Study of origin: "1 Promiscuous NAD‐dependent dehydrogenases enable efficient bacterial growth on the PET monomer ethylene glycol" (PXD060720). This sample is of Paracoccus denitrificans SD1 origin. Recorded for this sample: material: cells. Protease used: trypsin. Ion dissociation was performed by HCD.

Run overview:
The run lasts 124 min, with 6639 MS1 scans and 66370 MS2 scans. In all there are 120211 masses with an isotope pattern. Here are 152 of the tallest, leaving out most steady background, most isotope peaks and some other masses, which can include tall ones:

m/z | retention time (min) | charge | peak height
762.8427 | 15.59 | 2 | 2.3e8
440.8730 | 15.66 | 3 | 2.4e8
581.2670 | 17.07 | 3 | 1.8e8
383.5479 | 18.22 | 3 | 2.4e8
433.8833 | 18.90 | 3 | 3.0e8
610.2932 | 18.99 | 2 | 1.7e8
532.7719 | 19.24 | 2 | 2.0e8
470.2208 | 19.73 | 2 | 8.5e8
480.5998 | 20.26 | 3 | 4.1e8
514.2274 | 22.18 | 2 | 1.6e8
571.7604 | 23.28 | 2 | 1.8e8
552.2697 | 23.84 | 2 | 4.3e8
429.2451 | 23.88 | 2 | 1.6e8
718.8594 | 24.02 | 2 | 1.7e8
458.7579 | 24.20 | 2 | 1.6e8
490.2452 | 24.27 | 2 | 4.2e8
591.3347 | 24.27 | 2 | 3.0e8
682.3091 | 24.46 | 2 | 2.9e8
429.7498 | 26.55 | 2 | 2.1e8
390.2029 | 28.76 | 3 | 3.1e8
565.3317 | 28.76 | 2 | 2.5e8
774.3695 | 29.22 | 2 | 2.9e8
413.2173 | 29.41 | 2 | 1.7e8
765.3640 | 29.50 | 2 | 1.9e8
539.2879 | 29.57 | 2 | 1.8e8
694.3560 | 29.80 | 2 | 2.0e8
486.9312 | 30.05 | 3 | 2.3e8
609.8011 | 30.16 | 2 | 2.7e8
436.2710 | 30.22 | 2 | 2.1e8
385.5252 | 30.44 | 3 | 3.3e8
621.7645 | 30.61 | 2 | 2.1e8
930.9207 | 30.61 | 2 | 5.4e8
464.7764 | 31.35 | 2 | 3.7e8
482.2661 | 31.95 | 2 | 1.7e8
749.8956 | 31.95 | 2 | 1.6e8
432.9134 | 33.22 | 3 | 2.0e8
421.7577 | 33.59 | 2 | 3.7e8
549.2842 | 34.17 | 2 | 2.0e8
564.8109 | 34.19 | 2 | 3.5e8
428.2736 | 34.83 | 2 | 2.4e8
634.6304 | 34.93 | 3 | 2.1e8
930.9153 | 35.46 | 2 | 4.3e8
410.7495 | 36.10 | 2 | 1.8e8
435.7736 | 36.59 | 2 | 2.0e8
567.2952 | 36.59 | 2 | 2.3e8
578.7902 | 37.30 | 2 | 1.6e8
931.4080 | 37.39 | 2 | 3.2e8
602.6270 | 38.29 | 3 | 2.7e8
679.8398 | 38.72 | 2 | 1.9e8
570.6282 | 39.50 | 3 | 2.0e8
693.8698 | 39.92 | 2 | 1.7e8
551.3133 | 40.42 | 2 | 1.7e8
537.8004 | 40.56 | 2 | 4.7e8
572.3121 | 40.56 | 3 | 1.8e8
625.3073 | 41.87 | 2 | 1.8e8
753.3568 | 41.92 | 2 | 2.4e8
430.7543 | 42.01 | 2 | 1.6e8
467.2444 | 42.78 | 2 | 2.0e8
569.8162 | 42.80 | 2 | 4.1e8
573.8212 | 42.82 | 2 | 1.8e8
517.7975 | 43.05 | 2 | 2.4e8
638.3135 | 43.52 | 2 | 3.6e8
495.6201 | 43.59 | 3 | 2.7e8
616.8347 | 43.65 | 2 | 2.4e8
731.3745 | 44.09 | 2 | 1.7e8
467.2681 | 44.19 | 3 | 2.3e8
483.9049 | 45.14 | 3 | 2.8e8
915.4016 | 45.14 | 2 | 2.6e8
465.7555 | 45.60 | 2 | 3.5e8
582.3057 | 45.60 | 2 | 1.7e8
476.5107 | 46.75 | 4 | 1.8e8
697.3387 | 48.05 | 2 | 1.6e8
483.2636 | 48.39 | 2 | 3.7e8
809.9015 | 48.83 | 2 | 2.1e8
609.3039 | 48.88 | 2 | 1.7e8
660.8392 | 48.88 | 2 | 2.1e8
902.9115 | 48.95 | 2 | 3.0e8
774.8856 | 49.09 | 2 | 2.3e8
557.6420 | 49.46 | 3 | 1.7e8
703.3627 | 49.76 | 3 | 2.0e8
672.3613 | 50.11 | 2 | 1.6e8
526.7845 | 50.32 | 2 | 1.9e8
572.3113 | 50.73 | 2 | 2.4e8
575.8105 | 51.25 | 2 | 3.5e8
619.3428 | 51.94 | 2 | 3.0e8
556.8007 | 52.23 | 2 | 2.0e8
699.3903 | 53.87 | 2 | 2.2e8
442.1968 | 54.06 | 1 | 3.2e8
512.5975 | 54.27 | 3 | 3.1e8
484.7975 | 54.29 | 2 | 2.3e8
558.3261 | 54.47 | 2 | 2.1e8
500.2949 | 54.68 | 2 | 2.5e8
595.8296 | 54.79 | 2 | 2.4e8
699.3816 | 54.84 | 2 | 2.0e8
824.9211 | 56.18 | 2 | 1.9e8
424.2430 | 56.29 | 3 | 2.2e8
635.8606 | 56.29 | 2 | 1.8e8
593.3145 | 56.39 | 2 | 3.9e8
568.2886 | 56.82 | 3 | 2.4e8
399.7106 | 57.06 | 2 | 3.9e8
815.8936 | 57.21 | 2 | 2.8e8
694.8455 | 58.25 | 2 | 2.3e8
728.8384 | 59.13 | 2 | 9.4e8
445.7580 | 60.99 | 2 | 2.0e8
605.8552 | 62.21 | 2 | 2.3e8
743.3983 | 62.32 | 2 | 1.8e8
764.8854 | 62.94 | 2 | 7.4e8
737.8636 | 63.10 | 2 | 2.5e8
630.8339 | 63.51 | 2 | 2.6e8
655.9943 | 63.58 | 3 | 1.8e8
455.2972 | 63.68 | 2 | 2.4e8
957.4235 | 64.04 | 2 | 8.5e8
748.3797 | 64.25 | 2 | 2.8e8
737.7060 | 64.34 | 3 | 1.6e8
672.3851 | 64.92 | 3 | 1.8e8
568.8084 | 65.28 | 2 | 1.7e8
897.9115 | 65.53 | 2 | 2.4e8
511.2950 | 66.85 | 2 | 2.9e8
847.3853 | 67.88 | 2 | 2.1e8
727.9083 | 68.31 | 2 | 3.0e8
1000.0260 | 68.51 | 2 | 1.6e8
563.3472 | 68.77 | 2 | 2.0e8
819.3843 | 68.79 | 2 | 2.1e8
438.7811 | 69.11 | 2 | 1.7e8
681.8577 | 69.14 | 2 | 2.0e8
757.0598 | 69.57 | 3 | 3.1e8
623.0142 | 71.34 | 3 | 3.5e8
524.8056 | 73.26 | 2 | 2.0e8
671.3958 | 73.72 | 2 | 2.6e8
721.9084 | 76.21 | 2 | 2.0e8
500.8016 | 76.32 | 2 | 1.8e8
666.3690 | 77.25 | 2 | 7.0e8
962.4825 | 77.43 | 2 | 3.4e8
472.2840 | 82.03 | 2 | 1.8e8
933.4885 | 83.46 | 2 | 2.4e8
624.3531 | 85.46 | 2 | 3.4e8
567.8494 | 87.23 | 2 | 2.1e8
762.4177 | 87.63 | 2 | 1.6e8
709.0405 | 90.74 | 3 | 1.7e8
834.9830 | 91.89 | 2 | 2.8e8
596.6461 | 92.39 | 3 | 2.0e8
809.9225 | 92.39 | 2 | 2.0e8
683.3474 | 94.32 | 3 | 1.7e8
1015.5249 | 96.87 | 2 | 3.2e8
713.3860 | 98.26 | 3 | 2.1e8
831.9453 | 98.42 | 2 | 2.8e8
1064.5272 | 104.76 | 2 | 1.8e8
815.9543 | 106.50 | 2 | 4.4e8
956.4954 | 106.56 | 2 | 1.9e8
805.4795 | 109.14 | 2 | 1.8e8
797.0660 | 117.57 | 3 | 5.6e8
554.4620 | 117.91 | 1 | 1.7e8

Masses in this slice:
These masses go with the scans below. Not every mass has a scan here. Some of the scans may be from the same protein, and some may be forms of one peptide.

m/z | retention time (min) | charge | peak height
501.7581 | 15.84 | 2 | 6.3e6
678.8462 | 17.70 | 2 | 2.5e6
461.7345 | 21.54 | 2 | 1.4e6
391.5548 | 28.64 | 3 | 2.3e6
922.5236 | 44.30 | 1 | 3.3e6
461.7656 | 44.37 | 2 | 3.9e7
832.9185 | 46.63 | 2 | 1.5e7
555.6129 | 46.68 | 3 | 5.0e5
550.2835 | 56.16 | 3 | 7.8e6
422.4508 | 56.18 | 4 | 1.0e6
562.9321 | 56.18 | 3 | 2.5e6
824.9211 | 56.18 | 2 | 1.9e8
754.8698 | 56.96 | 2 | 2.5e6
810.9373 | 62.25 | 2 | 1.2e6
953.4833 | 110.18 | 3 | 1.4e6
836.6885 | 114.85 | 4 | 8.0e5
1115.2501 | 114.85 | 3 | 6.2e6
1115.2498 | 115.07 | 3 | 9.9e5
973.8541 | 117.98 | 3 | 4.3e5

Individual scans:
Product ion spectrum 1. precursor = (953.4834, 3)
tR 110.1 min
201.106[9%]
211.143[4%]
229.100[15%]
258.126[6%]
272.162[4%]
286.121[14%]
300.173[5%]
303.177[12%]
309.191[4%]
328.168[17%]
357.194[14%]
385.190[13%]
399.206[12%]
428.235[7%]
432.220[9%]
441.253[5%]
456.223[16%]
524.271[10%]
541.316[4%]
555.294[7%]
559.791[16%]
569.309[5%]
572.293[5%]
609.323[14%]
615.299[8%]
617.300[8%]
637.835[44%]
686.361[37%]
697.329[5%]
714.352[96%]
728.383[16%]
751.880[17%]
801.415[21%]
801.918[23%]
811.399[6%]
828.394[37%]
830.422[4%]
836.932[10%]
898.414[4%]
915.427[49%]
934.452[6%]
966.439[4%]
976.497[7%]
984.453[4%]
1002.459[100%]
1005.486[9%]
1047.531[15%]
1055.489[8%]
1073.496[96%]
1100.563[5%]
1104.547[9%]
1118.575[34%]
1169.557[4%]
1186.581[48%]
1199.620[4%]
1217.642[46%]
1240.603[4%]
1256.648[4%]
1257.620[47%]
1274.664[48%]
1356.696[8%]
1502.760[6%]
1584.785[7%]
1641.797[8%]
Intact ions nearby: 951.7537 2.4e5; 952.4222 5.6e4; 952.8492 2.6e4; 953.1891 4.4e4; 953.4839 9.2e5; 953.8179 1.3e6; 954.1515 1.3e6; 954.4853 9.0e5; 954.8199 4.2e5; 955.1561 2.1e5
Proposed sequence: LPVMMGVTFAAVGPMVAIASSNPGQEGAR
Posterior probability: 0.90
Competing matches: PLVMMGVTFAAVGPMVAIASSNPGQEGAR (prob. 0.10)
The order of two neighbouring residues is in doubt.
Ion assignments for the first candidate:
303.177 → y3
432.220 → y4
617.300 → y6
714.352 → y7
828.394 → y8
915.427 → y9
1002.459 → y10
1073.496 → y11
1186.581 → y12
1257.620 → y13
1356.696 → y14
1584.785 → y16
1641.797 → y17
211.143 → b2
441.253 → b4
572.293 → b5
728.383 → b7
976.497 → b9
1047.531 → b10
1118.575 → b11
1217.642 → b12
1274.664 → b13
1502.760 → b15
697.329 → y7-NH3
984.453 → y10-H2O
1055.489 → y11-H2O
1169.557 → y12-NH3
1100.563 → b11-H2O
1199.620 → b12-H2O
1256.648 → b13-H2O
201.106 → PM-CO internal
229.100 → PM internal
272.162 → IAS internal
286.121 → GPM internal
328.168 → PVM internal
385.190 → VGPM internal
399.206 → PMVA internal
615.299 → PVMMGV internal

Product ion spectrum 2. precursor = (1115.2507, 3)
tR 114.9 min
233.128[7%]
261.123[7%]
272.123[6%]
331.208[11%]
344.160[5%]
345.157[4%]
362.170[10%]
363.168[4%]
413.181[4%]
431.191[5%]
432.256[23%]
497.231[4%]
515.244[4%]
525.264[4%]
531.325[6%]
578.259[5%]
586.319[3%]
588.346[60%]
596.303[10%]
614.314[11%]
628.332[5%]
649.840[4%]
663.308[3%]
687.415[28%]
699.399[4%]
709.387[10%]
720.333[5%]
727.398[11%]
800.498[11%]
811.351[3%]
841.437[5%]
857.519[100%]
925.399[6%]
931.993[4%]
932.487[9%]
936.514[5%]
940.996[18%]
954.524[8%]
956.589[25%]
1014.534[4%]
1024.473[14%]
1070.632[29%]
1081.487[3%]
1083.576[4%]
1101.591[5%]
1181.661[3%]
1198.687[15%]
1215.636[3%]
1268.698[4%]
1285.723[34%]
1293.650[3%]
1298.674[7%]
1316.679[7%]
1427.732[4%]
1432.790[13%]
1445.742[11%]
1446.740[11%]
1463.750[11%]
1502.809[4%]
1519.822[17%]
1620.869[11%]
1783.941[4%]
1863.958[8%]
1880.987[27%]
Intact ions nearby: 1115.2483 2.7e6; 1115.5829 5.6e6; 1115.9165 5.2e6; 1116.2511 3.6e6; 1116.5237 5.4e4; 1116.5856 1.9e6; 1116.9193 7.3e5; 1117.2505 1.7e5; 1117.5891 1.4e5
Proposed sequence: VDGLGTAIGGLFNTFPYTSFSQNVGLVGVTGVR
Posterior probability: 0.99
Ion assignments:
331.208 → y3
432.256 → y4
531.325 → y5
588.346 → y6
687.415 → y7
800.498 → y8
857.519 → y9
956.589 → y10
1070.632 → y11
1198.687 → y12
1285.723 → y13
1432.790 → y14
1519.822 → y15
1620.869 → y16
1783.941 → y17
1880.987 → y18
940.996 → y18 2+
1014.534 → y19 2+
272.123 → b3
614.314 → b7
727.398 → b8
841.437 → b10
954.524 → b11
1101.591 → b12
1215.636 → b13
1316.679 → b14
1463.750 → b15
1181.661 → y12-NH3
1268.698 → y13-NH3
1863.958 → y18-NH3
931.993 → y18-H2O 2+
932.487 → y18-NH3 2+
525.264 → b6-H2O
596.303 → b7-H2O
709.387 → b8-H2O
936.514 → b11-H2O
1083.576 → b12-H2O
1298.674 → b14-H2O
1445.742 → b15-H2O
586.319 → a7
699.399 → a8
233.128 → PY-CO internal
261.123 → PY internal
344.160 → PYT-H2O internal
345.157 → FNT-H2O internal
362.170 → PYT internal
363.168 → FNT internal
1446.740 → b15-H2O M+1

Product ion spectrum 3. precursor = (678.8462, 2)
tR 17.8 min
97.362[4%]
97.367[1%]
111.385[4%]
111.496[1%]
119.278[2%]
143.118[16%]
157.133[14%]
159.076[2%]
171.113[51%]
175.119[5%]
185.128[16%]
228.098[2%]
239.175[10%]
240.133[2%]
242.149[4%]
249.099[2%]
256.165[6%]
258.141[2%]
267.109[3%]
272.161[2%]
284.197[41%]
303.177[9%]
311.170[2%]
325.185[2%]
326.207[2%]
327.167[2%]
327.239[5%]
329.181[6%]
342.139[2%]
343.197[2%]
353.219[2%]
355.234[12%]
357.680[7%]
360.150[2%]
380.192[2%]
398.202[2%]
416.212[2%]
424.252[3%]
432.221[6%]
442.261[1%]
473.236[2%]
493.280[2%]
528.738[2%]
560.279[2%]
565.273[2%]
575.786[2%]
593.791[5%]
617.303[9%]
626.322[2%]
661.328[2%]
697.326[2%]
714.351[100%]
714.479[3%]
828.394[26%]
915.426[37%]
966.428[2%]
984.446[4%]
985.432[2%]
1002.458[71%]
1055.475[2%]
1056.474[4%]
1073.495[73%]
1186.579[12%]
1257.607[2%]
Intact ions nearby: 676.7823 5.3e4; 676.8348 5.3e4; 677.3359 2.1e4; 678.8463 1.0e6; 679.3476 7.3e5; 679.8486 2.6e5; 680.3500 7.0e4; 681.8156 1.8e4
Against scan 1, the neutral mass is about 1501.75 Da lighter. Recurring here: that scan's y6, y7, y8, y9, y10, y11, y12 and y13.
Proposed sequence: VAIASSNPGQEGAR
Posterior probability: 0.99
Ion assignments:
175.119 → y1
303.177 → y3
432.221 → y4
560.279 → y5
617.303 → y6
714.351 → y7
357.680 → y7 2+
828.394 → y8
915.426 → y9
1002.458 → y10
1073.495 → y11
1186.579 → y12
593.791 → y12 2+
1257.607 → y13
171.113 → b2
284.197 → b3
355.234 → b4
442.261 → b5
697.326 → y7-NH3
984.446 → y10-H2O
985.432 → y10-NH3
1055.475 → y11-H2O
1056.474 → y11-NH3
528.738 → y11-NH3 2+
424.252 → b5-H2O
143.118 → a2
327.239 → a4
157.133 → AI-CO internal
159.076 → AS internal
185.128 → AI internal
256.165 → AIA internal
272.161 → IAS internal
343.197 → AIAS internal
360.150 → ASSN internal

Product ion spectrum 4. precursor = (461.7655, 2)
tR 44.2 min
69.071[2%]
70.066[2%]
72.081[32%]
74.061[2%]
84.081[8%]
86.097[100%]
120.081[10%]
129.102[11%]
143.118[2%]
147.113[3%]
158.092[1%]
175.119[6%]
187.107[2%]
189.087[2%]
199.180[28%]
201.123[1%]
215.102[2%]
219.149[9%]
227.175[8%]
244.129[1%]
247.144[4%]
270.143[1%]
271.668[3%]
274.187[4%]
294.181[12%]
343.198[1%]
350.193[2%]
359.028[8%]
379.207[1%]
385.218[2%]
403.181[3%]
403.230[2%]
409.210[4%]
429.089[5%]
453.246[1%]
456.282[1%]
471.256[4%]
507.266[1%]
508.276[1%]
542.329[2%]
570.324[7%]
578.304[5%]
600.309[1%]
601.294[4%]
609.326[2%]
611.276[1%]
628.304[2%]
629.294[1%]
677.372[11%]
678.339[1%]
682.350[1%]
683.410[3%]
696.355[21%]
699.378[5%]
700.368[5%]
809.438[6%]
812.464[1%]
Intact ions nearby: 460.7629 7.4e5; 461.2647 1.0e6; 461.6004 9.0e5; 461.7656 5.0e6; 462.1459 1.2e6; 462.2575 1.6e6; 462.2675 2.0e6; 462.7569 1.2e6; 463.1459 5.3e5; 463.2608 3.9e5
Proposed sequence: ILSTVDFK
Posterior probability: 0.99
Ion assignments:
147.113 → y1
294.181 → y2
409.210 → y3
508.276 → y4
609.326 → y5
696.355 → y6
809.438 → y7
227.175 → b2
129.102 → y1-H2O
678.339 → y6-H2O
199.180 → a2
187.107 → VD-CO internal
189.087 → ST internal
201.123 → LS internal
215.102 → VD internal
403.181 → STVD internal
72.081 → imm(V)
74.061 → imm(T)
84.081 → imm(K-NH3)
86.097 → imm(L/I)
120.081 → imm(F)
Looks chimeric with: FVVAQGFR, charge 2, m/z 462.26; its peaks: y1 175.119, b2 247.144, y3 379.207, y4 507.266, y5 578.304, y6 677.372

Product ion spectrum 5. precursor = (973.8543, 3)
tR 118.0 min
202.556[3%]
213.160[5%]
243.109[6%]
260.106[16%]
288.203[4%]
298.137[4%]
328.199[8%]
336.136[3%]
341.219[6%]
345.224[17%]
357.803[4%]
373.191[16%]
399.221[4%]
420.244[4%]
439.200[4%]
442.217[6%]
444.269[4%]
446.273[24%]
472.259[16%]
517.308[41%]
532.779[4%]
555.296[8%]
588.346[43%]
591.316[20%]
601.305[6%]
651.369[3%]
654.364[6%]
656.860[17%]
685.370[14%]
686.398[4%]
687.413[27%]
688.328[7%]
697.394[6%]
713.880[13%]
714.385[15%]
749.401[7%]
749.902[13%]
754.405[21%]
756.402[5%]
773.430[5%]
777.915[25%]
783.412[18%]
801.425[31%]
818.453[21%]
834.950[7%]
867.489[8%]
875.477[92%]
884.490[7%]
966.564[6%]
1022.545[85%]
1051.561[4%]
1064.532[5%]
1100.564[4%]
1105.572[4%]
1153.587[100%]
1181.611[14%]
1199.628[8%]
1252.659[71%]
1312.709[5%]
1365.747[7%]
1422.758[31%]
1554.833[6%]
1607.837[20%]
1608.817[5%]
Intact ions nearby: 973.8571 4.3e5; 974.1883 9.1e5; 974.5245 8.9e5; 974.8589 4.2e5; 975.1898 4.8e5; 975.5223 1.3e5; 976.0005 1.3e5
Proposed sequence: MGALVESLPTTVLGGAGLVMFGMVAATGIR
Posterior probability: 0.99
Ion assignments:
288.203 → y2
345.224 → y3
446.273 → y4
517.308 → y5
588.346 → y6
687.413 → y7
818.453 → y8
875.477 → y9
1022.545 → y10
1153.587 → y11
1252.659 → y12
1365.747 → y13
1422.758 → y14
1607.837 → y17
260.106 → b3
373.191 → b4
472.259 → b5
601.305 → b6
688.328 → b7
801.425 → b8
1100.564 → b11
1199.628 → b12
1312.709 → b13
1554.833 → b17
328.199 → y3-NH3
1051.561 → y22-NH3 2+
783.412 → b8-H2O
1181.611 → b12-H2O
213.160 → LV internal
243.109 → GGAG internal
336.136 → MFG internal
341.219 → GALV internal
399.221 → SLPT internal

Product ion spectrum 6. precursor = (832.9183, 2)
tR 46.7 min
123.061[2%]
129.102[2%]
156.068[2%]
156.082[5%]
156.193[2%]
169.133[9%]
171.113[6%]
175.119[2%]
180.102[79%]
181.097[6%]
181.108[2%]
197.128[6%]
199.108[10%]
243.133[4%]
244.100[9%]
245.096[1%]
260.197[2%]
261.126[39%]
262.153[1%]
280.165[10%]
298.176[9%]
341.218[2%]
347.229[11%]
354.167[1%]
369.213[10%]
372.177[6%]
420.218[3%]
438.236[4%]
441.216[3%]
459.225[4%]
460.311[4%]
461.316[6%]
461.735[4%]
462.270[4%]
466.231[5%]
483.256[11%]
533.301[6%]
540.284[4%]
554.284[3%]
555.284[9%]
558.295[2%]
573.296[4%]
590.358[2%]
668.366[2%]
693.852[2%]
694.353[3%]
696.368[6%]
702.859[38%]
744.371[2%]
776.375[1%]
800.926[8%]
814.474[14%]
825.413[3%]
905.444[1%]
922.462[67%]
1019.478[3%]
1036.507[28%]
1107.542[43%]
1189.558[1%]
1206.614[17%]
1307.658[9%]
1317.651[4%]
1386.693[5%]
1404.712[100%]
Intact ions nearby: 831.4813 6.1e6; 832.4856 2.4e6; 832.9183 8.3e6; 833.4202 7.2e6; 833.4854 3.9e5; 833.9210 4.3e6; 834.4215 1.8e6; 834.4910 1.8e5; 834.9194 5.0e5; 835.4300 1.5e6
Proposed sequence: LM(ox)PTVANPEYASLSR
Posterior probability: 0.99
Ion assignments:
175.119 → y1
262.153 → y2
462.270 → y4
533.301 → y5
696.368 → y6
825.413 → y7
922.462 → y8
461.735 → y8 2+
1036.507 → y9
1107.542 → y10
1206.614 → y11
1307.658 → y12
1404.712 → y13
702.859 → y13 2+
776.375 → y14 2+
261.126 → b2
459.225 → b4
558.295 → b5
905.444 → y8-NH3
1019.478 → y9-NH3
1386.693 → y13-H2O
693.852 → y13-H2O 2+
694.353 → y13-NH3 2+
197.128 → b2-CH4SO
441.216 → b4-H2O
540.284 → b5-H2O
171.113 → VA internal
181.097 → PT-H2O internal
199.108 → PT internal
245.096 → M(ox)P internal
280.165 → PTV-H2O internal
298.176 → PTV internal
369.213 → PTVA internal
483.256 → PTVAN internal

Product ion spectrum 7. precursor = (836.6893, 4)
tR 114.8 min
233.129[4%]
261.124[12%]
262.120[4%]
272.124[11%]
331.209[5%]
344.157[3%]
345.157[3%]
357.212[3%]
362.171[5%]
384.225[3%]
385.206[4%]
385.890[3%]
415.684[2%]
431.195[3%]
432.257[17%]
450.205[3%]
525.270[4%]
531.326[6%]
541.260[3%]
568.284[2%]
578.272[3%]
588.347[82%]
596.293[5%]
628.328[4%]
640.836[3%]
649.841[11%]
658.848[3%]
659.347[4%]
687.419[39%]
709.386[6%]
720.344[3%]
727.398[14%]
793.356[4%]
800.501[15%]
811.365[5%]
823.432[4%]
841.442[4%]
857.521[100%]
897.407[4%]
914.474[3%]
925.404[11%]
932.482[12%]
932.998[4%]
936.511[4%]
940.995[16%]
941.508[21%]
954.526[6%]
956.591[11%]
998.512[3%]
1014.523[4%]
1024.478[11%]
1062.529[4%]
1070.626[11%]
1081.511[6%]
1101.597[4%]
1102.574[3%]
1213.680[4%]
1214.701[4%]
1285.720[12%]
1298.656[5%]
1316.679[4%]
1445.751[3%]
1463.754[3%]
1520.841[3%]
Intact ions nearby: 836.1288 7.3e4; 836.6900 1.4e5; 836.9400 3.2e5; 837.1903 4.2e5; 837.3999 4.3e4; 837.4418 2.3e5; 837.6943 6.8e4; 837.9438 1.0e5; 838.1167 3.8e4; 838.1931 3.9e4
The same neutral mass as scan 2, in a different charge state and at about the same time. Recurring here: scan 2's y7, y8, y9, y10, y11, y13, y18 2+ and y19 2+.
Proposed sequence: VDGLGTAIGGLFNTFPYTSFSQNVGLVGVTGVR
Posterior probability: 0.99
Ion assignments:
331.209 → y3
432.257 → y4
531.326 → y5
588.347 → y6
687.419 → y7
800.501 → y8
857.521 → y9
956.591 → y10
1070.626 → y11
1285.720 → y13
940.995 → y18 2+
1014.523 → y19 2+
272.124 → b3
385.206 → b4
727.398 → b8
841.442 → b10
954.526 → b11
1101.597 → b12
1316.679 → b14
1463.754 → b15
932.482 → y18-NH3 2+
525.270 → b6-H2O
709.386 → b8-H2O
823.432 → b10-H2O
936.511 → b11-H2O
1445.751 → b15-H2O
357.212 → a4
233.129 → PY-CO internal
261.124 → PY internal
262.120 → FN internal
362.171 → PYT internal
384.225 → NVGL internal

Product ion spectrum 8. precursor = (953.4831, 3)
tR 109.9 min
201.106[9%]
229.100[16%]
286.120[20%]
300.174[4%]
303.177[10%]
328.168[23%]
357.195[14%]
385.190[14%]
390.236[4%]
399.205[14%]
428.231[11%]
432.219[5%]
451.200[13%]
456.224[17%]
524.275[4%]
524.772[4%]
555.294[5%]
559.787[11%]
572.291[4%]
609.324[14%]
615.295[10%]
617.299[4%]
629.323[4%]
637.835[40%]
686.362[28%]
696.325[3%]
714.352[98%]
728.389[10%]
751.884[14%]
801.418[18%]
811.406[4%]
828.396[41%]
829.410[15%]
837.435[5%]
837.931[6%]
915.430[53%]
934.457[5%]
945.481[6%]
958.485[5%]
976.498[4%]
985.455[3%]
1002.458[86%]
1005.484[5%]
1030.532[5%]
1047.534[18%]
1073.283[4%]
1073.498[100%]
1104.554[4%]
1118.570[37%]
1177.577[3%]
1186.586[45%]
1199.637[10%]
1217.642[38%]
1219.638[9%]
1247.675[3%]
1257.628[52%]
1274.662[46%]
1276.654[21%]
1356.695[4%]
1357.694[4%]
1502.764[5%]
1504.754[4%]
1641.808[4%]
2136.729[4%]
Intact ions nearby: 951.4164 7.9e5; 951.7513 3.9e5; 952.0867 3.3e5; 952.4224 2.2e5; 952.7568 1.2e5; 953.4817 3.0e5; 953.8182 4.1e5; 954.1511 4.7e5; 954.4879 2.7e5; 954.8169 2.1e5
Same precursor as scan 1 and at about the same time. The peaks in common include that scan's y8, y9, y10, y11, y12, y13, y14 and y17.
Proposed sequence: LPVMMGVTFAAVGPMVAIASSNPGQEGAR
Posterior probability: 0.90
Competing matches: PLVMMGVTFAAVGPMVAIASSNPGQEGAR (prob. 0.05)
The order of two neighbouring residues is in doubt.
Ion assignments for the first candidate:
303.177 → y3
432.219 → y4
617.299 → y6
714.352 → y7
828.396 → y8
915.430 → y9
1002.458 → y10
1073.498 → y11
1186.586 → y12
1257.628 → y13
1356.695 → y14
1641.808 → y17
572.291 → b5
629.323 → b6
728.389 → b7
976.498 → b9
1047.534 → b10
1118.570 → b11
1217.642 → b12
1274.662 → b13
1502.764 → b15
958.485 → b9-H2O
1199.637 → b12-H2O
201.106 → PM-CO internal
229.100 → PM internal
286.120 → GPM internal
328.168 → PVM internal
385.190 → VGPM internal
399.205 → PMVA internal
615.295 → PVMMGV internal
1357.694 → y14 M+1

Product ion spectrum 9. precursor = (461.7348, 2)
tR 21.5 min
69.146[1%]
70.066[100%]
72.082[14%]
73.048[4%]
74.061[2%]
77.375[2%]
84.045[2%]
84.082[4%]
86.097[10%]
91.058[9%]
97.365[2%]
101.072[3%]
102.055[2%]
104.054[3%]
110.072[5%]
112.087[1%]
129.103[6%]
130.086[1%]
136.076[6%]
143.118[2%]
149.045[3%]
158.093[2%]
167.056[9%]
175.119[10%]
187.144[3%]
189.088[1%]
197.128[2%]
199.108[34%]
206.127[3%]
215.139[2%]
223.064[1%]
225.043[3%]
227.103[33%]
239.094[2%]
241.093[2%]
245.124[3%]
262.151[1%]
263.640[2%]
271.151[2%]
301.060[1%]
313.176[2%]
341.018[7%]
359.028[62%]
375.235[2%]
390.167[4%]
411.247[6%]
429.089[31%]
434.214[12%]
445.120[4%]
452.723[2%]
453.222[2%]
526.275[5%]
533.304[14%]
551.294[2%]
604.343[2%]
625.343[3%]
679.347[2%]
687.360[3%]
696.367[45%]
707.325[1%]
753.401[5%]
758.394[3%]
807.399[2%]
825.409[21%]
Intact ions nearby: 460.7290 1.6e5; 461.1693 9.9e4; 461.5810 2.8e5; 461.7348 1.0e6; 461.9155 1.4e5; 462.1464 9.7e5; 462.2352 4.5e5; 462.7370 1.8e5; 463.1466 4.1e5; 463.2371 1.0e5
Compared with scan 6, the neutral mass is about 742.37 Da lighter. Shared peaks include that scan's y1, y2, y5, y6 and y7.
Proposed sequence: PEYASLSR
Posterior probability: 0.99
Ion assignments:
175.119 → y1
262.151 → y2
375.235 → y3
533.304 → y5
696.367 → y6
825.409 → y7
227.103 → b2
390.167 → b3
158.093 → y1-NH3
245.124 → y2-NH3
679.347 → y6-NH3
807.399 → y7-H2O
199.108 → a2
453.222 → parent-NH3 2+
70.066 → imm(P)
84.045 → imm(E-H2O)
86.097 → imm(L/I)
102.055 → imm(E)
112.087 → imm(R-NH3)
136.076 → imm(Y)

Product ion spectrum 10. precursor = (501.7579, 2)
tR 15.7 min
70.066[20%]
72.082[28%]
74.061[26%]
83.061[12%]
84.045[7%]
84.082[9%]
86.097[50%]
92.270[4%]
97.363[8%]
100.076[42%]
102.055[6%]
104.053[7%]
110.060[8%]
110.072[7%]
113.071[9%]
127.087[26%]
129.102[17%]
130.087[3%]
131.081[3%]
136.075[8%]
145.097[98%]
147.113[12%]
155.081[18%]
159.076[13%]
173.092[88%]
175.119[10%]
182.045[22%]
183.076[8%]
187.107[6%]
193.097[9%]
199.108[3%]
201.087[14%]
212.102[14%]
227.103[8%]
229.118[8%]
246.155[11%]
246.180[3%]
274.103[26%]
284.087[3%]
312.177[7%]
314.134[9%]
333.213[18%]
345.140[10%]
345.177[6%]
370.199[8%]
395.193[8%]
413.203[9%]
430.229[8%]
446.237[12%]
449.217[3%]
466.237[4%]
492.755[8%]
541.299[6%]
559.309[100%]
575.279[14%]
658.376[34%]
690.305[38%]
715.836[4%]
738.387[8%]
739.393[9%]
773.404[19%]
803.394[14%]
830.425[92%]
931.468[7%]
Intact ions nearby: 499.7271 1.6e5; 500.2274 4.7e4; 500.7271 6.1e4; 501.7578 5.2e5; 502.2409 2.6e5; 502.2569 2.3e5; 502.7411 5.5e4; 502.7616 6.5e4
Proposed sequence: ATGDVPESVK
Posterior probability: 0.99
Ion assignments:
147.113 → y1
246.180 → y2
333.213 → y3
559.309 → y5
658.376 → y6
773.404 → y7
830.425 → y8
931.468 → y9
466.237 → y9 2+
173.092 → b2
345.140 → b4
129.102 → y1-H2O
130.087 → y1-NH3
541.299 → y5-H2O
155.081 → b2-H2O
212.102 → b3-H2O
145.097 → a2
492.755 → parent-H2O 2+
131.081 → TG-CO internal
159.076 → TG internal
187.107 → SV internal
199.108 → PE-CO internal
227.103 → PE internal
274.103 → TGD internal
314.134 → PES internal
413.203 → VPES internal
70.066 → imm(P)
72.082 → imm(V)
74.061 → imm(T)
84.045 → imm(E-H2O)
84.082 → imm(K-NH3)
102.055 → imm(E)

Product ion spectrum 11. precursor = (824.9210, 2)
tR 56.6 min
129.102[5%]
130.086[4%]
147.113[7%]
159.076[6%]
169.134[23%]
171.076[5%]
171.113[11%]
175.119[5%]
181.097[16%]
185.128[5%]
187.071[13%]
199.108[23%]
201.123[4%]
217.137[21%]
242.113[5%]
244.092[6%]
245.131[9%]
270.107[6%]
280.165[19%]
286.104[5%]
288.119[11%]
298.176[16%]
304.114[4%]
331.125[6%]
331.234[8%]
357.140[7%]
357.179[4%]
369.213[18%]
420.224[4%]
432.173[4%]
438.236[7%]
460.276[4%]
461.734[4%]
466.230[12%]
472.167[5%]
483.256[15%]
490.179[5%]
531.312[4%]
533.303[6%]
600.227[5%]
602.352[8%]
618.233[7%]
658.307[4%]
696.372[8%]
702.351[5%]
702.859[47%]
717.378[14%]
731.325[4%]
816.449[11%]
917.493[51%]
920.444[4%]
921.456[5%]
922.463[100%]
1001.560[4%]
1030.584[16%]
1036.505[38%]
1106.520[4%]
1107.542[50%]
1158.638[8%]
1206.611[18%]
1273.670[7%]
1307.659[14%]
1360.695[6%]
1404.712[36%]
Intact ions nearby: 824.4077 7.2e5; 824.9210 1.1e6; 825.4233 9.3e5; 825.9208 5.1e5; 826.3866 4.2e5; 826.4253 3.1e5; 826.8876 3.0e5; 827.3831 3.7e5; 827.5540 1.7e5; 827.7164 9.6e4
Relative to scan 6, the neutral mass is about 15.99 Da lighter. Shared peaks include scan 6's y8, y8 2+, y9, y10, y11, y12, y13 and y13 2+. Moved by the same mass: scan 6's b2 to 245.131.
Proposed sequence: LMPTVANPEYASLSR
Posterior probability: 0.99
Ion assignments:
175.119 → y1
533.303 → y5
696.372 → y6
922.463 → y8
461.734 → y8 2+
1036.505 → y9
1107.542 → y10
1206.611 → y11
1307.659 → y12
1404.712 → y13
702.859 → y13 2+
245.131 → b2
217.137 → a2
159.076 → AS internal
171.113 → VA internal
181.097 → PT-H2O internal
199.108 → PT internal
201.123 → TV internal
280.165 → PTV-H2O internal
298.176 → PTV internal
369.213 → PTVA internal
483.256 → PTVAN internal

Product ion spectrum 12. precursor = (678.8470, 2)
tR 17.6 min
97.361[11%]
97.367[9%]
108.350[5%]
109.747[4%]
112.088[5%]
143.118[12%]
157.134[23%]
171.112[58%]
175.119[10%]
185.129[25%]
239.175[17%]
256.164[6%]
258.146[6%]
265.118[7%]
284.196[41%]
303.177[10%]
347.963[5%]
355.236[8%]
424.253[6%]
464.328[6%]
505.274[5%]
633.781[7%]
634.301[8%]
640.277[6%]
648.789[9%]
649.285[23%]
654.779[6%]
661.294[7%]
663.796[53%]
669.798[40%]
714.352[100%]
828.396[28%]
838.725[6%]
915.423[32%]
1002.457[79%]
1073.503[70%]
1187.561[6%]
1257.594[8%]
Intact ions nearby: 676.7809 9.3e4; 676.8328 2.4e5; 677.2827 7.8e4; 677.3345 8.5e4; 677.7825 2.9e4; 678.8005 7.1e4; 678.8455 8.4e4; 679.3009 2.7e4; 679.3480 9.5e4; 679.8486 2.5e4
Same precursor as scan 3 and at about the same time. Recurring here: scan 3's b4, y1, y3, y7, y8, y9, y10 and y11.
Proposed sequence: VAIASSNPGQEGAR
Posterior probability: 0.99
Ion assignments:
175.119 → y1
303.177 → y3
714.352 → y7
828.396 → y8
915.423 → y9
1002.457 → y10
1073.503 → y11
171.112 → b2
284.196 → b3
355.236 → b4
424.253 → b5-H2O
143.118 → a2
157.134 → AI-CO internal
185.129 → AI internal
256.164 → AIA internal
112.088 → imm(R-NH3)

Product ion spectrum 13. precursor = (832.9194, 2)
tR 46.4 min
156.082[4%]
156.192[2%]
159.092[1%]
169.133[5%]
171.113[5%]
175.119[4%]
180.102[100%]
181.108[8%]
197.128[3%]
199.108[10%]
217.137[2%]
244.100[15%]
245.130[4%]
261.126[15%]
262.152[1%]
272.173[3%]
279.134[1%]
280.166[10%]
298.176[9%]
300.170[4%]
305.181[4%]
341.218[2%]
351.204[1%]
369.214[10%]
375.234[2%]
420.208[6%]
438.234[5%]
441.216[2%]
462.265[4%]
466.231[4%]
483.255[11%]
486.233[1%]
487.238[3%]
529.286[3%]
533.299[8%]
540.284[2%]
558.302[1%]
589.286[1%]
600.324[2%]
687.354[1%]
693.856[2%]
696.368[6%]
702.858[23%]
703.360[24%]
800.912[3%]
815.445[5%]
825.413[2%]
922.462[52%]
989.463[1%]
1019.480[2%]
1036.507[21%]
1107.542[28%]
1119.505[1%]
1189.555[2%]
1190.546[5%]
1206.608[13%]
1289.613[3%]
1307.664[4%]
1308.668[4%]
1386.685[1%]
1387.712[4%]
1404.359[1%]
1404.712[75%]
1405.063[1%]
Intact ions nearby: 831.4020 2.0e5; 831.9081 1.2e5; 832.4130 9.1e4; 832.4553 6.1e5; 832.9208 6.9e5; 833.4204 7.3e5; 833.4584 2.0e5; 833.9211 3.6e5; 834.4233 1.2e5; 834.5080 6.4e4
Same precursor as scan 6 and at about the same time. Recurring here: scan 6's y7, y8, y9, y10, y11, y12, y13 and y13 2+.
Proposed sequence: LM(ox)PTVANPEYASLSR
Posterior probability: 0.99
Ion assignments:
175.119 → y1
262.152 → y2
375.234 → y3
462.265 → y4
533.299 → y5
696.368 → y6
825.413 → y7
922.462 → y8
1036.507 → y9
1107.542 → y10
1206.608 → y11
1307.664 → y12
1404.712 → y13
702.858 → y13 2+
261.126 → b2
558.302 → b5
1019.480 → y9-NH3
693.856 → y13-H2O 2+
197.128 → b2-CH4SO
441.216 → b4-H2O
540.284 → b5-H2O
171.113 → VA internal
199.108 → PT internal
280.166 → PTV-H2O internal
298.176 → PTV internal
369.214 → PTVA internal
483.255 → PTVAN internal
703.360 → y13 2+ M+1
1308.668 → y12 M+1

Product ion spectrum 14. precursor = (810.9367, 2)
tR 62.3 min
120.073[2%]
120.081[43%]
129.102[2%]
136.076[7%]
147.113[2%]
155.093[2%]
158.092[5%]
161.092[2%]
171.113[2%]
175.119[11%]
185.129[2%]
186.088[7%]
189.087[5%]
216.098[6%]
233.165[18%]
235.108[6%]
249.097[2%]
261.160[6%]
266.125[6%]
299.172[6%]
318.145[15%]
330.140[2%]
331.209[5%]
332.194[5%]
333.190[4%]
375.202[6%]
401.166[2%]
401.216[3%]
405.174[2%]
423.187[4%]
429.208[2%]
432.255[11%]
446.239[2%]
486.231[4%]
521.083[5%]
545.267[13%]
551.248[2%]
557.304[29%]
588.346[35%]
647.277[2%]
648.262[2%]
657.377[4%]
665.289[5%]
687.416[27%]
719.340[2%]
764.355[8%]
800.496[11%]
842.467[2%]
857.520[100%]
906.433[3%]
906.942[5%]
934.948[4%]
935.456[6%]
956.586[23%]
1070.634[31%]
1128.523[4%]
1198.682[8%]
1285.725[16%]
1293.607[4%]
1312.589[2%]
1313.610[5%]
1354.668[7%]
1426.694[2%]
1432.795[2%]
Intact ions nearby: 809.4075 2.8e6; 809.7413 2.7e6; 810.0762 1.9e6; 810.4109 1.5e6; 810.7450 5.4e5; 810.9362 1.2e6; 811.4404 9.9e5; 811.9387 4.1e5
Against scan 7, this peptide measures about 1722.87 Da lighter. Recurring here: scan 7's y4, y6, y7, y8, y9, y10, y11 and y13.
Proposed sequence: TSFSQNVGLVGVTGVR
Posterior probability: 0.99
Ion assignments:
175.119 → y1
331.209 → y3
432.255 → y4
588.346 → y6
687.416 → y7
800.496 → y8
857.520 → y9
956.586 → y10
1070.634 → y11
1198.682 → y12
1285.725 → y13
1432.795 → y14
189.087 → b2
423.187 → b4
551.248 → b5
665.289 → b6
764.355 → b7
158.092 → y1-NH3
318.145 → b3-H2O
405.174 → b4-H2O
647.277 → b6-H2O
648.262 → b6-NH3
161.092 → a2
171.113 → GL internal
216.098 → SQ internal
235.108 → SF internal
330.140 → SQN internal
429.208 → SQNV internal
120.081 → imm(F)

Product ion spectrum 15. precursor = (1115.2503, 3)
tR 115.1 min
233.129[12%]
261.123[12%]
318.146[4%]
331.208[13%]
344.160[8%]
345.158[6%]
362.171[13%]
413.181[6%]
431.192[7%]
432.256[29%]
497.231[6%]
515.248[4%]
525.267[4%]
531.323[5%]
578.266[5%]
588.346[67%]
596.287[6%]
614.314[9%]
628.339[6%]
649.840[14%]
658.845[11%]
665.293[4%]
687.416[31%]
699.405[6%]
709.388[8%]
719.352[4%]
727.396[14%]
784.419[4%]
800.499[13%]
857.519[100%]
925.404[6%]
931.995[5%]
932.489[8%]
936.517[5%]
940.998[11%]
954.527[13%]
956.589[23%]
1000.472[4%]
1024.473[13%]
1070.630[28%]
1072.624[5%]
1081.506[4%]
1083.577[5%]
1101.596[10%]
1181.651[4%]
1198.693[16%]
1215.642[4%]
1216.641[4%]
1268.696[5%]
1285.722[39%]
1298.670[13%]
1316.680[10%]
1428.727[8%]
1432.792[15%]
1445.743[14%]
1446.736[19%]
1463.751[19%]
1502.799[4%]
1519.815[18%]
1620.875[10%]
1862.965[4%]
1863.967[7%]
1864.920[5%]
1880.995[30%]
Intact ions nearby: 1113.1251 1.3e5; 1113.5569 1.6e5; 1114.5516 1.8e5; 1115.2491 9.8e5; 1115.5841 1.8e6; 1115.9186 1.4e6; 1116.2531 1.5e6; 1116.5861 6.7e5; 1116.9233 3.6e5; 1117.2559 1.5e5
The same neutral mass as scan 7, at another charge and at about the same time. The peaks in common include that scan's y6, y7, y8, y9, y10, y11, y13 and y18 2+.
Proposed sequence: VDGLGTAIGGLFNTFPYTSFSQNVGLVGVTGVR
Posterior probability: 0.99
Ion assignments:
331.208 → y3
432.256 → y4
531.323 → y5
588.346 → y6
687.416 → y7
800.499 → y8
857.519 → y9
956.589 → y10
1070.630 → y11
1198.693 → y12
1285.722 → y13
1432.792 → y14
1519.815 → y15
1620.875 → y16
1880.995 → y18
940.998 → y18 2+
614.314 → b7
727.396 → b8
784.419 → b9
954.527 → b11
1101.596 → b12
1215.642 → b13
1316.680 → b14
1463.751 → b15
1181.651 → y12-NH3
1268.696 → y13-NH3
1502.799 → y15-NH3
1862.965 → y18-H2O
1863.967 → y18-NH3
931.995 → y18-H2O 2+
932.489 → y18-NH3 2+
525.267 → b6-H2O
709.388 → b8-H2O
936.517 → b11-H2O
1083.577 → b12-H2O
1298.670 → b14-H2O
1445.743 → b15-H2O
1446.736 → b15-NH3
699.405 → a8
233.129 → PY-CO internal
261.123 → PY internal
344.160 → PYT-H2O internal
362.171 → PYT internal
1216.641 → b13 M+1

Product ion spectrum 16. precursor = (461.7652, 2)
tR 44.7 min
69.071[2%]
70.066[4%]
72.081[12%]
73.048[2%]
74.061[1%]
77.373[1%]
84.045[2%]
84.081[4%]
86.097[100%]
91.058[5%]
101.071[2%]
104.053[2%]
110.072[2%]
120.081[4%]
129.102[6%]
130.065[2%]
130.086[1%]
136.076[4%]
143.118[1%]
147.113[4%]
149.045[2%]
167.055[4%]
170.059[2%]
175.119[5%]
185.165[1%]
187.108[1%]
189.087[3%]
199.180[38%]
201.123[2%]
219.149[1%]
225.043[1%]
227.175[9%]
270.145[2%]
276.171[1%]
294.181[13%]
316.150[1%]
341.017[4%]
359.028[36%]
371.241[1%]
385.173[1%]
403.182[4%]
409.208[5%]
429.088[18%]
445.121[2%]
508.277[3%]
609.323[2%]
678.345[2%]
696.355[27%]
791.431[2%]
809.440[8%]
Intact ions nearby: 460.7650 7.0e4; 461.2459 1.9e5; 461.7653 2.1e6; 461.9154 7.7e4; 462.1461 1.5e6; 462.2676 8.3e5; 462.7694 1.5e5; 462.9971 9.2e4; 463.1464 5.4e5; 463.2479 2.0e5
The same precursor as scan 4. Recurring here: that scan's b2, y1, y2, y3, y4, y5, y6 and y7.
Proposed sequence: ILSTVDFK
Posterior probability: 0.99
Ion assignments:
147.113 → y1
294.181 → y2
409.208 → y3
508.277 → y4
609.323 → y5
696.355 → y6
809.440 → y7
227.175 → b2
129.102 → y1-H2O
130.086 → y1-NH3
276.171 → y2-H2O
678.345 → y6-H2O
791.431 → y7-H2O
199.180 → a2
189.087 → ST internal
201.123 → LS internal
316.150 → TVD internal
403.182 → STVD internal
72.081 → imm(V)
74.061 → imm(T)
84.081 → imm(K-NH3)
86.097 → imm(L/I)
120.081 → imm(F)

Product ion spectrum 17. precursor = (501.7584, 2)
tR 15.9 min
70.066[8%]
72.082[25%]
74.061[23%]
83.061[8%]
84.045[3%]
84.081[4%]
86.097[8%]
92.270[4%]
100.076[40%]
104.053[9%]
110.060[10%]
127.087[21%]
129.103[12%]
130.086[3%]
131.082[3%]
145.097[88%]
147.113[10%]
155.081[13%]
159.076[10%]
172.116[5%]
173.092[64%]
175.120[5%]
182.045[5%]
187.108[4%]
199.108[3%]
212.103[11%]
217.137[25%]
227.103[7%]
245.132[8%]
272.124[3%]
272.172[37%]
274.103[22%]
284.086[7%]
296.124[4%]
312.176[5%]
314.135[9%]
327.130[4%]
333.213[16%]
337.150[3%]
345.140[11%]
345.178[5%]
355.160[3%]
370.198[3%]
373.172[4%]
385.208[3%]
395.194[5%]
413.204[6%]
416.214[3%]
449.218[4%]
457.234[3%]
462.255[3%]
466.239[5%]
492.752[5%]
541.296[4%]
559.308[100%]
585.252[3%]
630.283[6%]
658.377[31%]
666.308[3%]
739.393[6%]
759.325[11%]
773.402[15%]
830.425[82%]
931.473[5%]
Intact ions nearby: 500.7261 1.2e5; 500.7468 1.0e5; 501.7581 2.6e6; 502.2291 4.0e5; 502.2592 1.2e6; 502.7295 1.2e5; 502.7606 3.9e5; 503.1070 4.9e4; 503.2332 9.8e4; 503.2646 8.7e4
The same precursor as scan 10 and at about the same time. The peaks in common include that scan's y1, y3, y5, y6, y7, y8, y9 and y9 2+.
Proposed sequence: ATGDVPESVK
Posterior probability: 0.99
Ion assignments:
147.113 → y1
333.213 → y3
462.255 → y4
559.308 → y5
658.377 → y6
773.402 → y7
830.425 → y8
931.473 → y9
466.239 → y9 2+
173.092 → b2
345.140 → b4
129.103 → y1-H2O
130.086 → y1-NH3
541.296 → y5-H2O
457.234 → y9-H2O 2+
155.081 → b2-H2O
212.103 → b3-H2O
327.130 → b4-H2O
145.097 → a2
492.752 → parent-H2O 2+
131.082 → TG-CO internal
159.076 → TG internal
187.108 → SV internal
199.108 → PE-CO internal
227.103 → PE internal
272.124 → GDV internal
274.103 → TGD internal
296.124 → PES-H2O internal
314.135 → PES internal
373.172 → TGDV internal
413.204 → VPES internal
70.066 → imm(P)
72.082 → imm(V)
74.061 → imm(T)
84.045 → imm(E-H2O)
84.081 → imm(K-NH3)

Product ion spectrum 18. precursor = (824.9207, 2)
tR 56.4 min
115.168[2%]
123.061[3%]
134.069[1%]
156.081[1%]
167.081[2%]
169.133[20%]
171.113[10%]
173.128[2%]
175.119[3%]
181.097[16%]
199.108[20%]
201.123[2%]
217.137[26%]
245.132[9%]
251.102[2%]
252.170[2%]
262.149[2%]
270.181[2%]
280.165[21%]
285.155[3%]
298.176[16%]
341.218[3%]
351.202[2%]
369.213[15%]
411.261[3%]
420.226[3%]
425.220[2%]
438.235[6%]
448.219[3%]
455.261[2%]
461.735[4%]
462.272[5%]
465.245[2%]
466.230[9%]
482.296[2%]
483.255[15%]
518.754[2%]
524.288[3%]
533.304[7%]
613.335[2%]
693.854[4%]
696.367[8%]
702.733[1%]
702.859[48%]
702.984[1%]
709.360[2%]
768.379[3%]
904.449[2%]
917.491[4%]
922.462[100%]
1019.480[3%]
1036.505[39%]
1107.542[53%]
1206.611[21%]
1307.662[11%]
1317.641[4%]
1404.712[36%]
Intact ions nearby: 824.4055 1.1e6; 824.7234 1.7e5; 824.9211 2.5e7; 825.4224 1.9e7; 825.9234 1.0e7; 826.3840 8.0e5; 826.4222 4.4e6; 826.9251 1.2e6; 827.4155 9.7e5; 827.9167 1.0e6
The same precursor as scan 11 and at about the same time. Recurring here: that scan's y8, y8 2+, y9, y10, y11, y12, y13 and y13 2+.
Proposed sequence: LMPTVANPEYASLSR
Posterior probability: 0.99
Ion assignments:
175.119 → y1
262.149 → y2
462.272 → y4
533.304 → y5
696.367 → y6
922.462 → y8
461.735 → y8 2+
1036.505 → y9
518.754 → y9 2+
1107.542 → y10
1206.611 → y11
1307.662 → y12
1404.712 → y13
702.859 → y13 2+
768.379 → y14 2+
245.132 → b2
613.335 → b6
904.449 → y8-H2O
1019.480 → y9-NH3
693.854 → y13-H2O 2+
425.220 → b4-H2O
524.288 → b5-H2O
217.137 → a2
171.113 → VA internal
173.128 → TV-CO internal
181.097 → PT-H2O internal
199.108 → PT internal
201.123 → TV internal
280.165 → PTV-H2O internal
285.155 → VAN internal
298.176 → PTV internal
369.213 → PTVA internal
483.255 → PTVAN internal

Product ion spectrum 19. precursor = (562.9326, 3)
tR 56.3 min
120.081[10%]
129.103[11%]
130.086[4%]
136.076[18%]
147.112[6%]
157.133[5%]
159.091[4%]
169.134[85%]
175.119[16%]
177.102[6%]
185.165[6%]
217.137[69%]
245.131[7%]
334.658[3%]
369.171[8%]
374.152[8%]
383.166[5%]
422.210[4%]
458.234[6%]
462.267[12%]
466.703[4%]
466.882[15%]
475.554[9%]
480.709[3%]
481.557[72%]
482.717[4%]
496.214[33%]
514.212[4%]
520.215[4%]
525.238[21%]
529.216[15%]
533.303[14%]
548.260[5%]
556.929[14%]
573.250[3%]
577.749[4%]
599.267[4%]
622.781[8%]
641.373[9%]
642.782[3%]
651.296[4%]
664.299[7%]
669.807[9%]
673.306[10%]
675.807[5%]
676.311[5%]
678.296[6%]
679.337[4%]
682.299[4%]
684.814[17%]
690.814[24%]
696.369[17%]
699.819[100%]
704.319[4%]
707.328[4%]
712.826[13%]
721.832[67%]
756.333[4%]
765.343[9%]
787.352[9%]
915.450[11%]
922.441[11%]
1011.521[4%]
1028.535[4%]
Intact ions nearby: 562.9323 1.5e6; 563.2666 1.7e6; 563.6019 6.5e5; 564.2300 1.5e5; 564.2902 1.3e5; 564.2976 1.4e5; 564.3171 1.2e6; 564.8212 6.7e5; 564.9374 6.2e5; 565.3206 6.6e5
Against scan 11, this peptide measures about 37.95 Da heavier. The peaks in common include scan 11's b2, y1, y5 and y6. Moved by the same mass, divided by the ion's charge: scan 11's y8 2+ to 480.709, y13 2+ to 721.832.
Proposed sequence: LMPTVANPEYASLSR plus a calcium ion in place of two protons (+37.947 Da), site not determined
Posterior probability: 0.90
Ion assignments:
175.119 → y1
462.267 → y4
533.303 → y5
696.369 → y6
480.709 → y8 2+
573.250 → y10 2+
622.781 → y11 2+
673.306 → y12 2+
721.832 → y13 2+
481.557 → y13 3+
787.352 → y14 2+
525.238 → y14 3+
245.131 → b2
679.337 → y6-NH3
529.216 → y9-NH3 2+
664.299 → y12-H2O 2+
712.826 → y13-H2O 2+
217.137 → a2
556.929 → parent-H2O 3+
136.076 → imm(Y)

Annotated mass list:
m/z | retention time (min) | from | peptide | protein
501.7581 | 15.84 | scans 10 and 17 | ATGDVPESVK | Uracil-xanthine permease (A1B8Y9)
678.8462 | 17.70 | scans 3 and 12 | VAIASSNPGQEGAR | Uracil-xanthine permease (A1B8Y9)
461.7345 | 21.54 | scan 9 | PEYASLSR | Uracil-xanthine permease (A1B8Y9)
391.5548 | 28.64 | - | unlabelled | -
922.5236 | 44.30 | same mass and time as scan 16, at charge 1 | ILSTVDFK | Uracil-xanthine permease (A1B8Y9)
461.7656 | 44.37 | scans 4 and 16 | ILSTVDFK | Uracil-xanthine permease (A1B8Y9)
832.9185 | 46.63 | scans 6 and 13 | LM(ox)PTVANPEYASLSR | Uracil-xanthine permease (A1B8Y9)
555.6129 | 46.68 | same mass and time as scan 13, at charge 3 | LM(ox)PTVANPEYASLSR | Uracil-xanthine permease (A1B8Y9)
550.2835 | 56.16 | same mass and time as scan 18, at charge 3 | LMPTVANPEYASLSR | Uracil-xanthine permease (A1B8Y9)
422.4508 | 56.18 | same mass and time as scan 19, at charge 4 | LMPTVANPEYASLSR with a calcium ion in place of two protons (+37.947 Da); the site is not settled | Uracil-xanthine permease (A1B8Y9)
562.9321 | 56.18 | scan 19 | LMPTVANPEYASLSR plus a calcium ion in place of two protons (+37.947 Da), site not determined | Uracil-xanthine permease (A1B8Y9)
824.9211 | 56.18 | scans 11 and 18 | LMPTVANPEYASLSR | Uracil-xanthine permease (A1B8Y9)
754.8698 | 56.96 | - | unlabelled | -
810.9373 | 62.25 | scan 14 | TSFSQNVGLVGVTGVR | Uracil-xanthine permease (A1B8Y9)
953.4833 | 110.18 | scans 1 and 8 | LPVMMGVTFAAVGPMVAIASSNPGQEGAR | Uracil-xanthine permease (A1B8Y9)
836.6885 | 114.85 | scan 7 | VDGLGTAIGGLFNTFPYTSFSQNVGLVGVTGVR | Uracil-xanthine permease (A1B8Y9)
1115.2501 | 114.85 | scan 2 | VDGLGTAIGGLFNTFPYTSFSQNVGLVGVTGVR | Uracil-xanthine permease (A1B8Y9)
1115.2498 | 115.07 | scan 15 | VDGLGTAIGGLFNTFPYTSFSQNVGLVGVTGVR | Uracil-xanthine permease (A1B8Y9)
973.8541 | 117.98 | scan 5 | MGALVESLPTTVLGGAGLVMFGMVAATGIR | Uracil-xanthine permease (A1B8Y9)

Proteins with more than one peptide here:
- Scans 1, 2, 3, 4, 5, 6, 7, 8, 9, 10, 11, 12, 13, 14, 15, 16, 17, 18 and 19: 9 peptides of Uracil-xanthine permease (Pden_3917, A1B8Y9). These scans cover residues 85-113, 190-214, 327-359 and 380-417 of its 493 residues.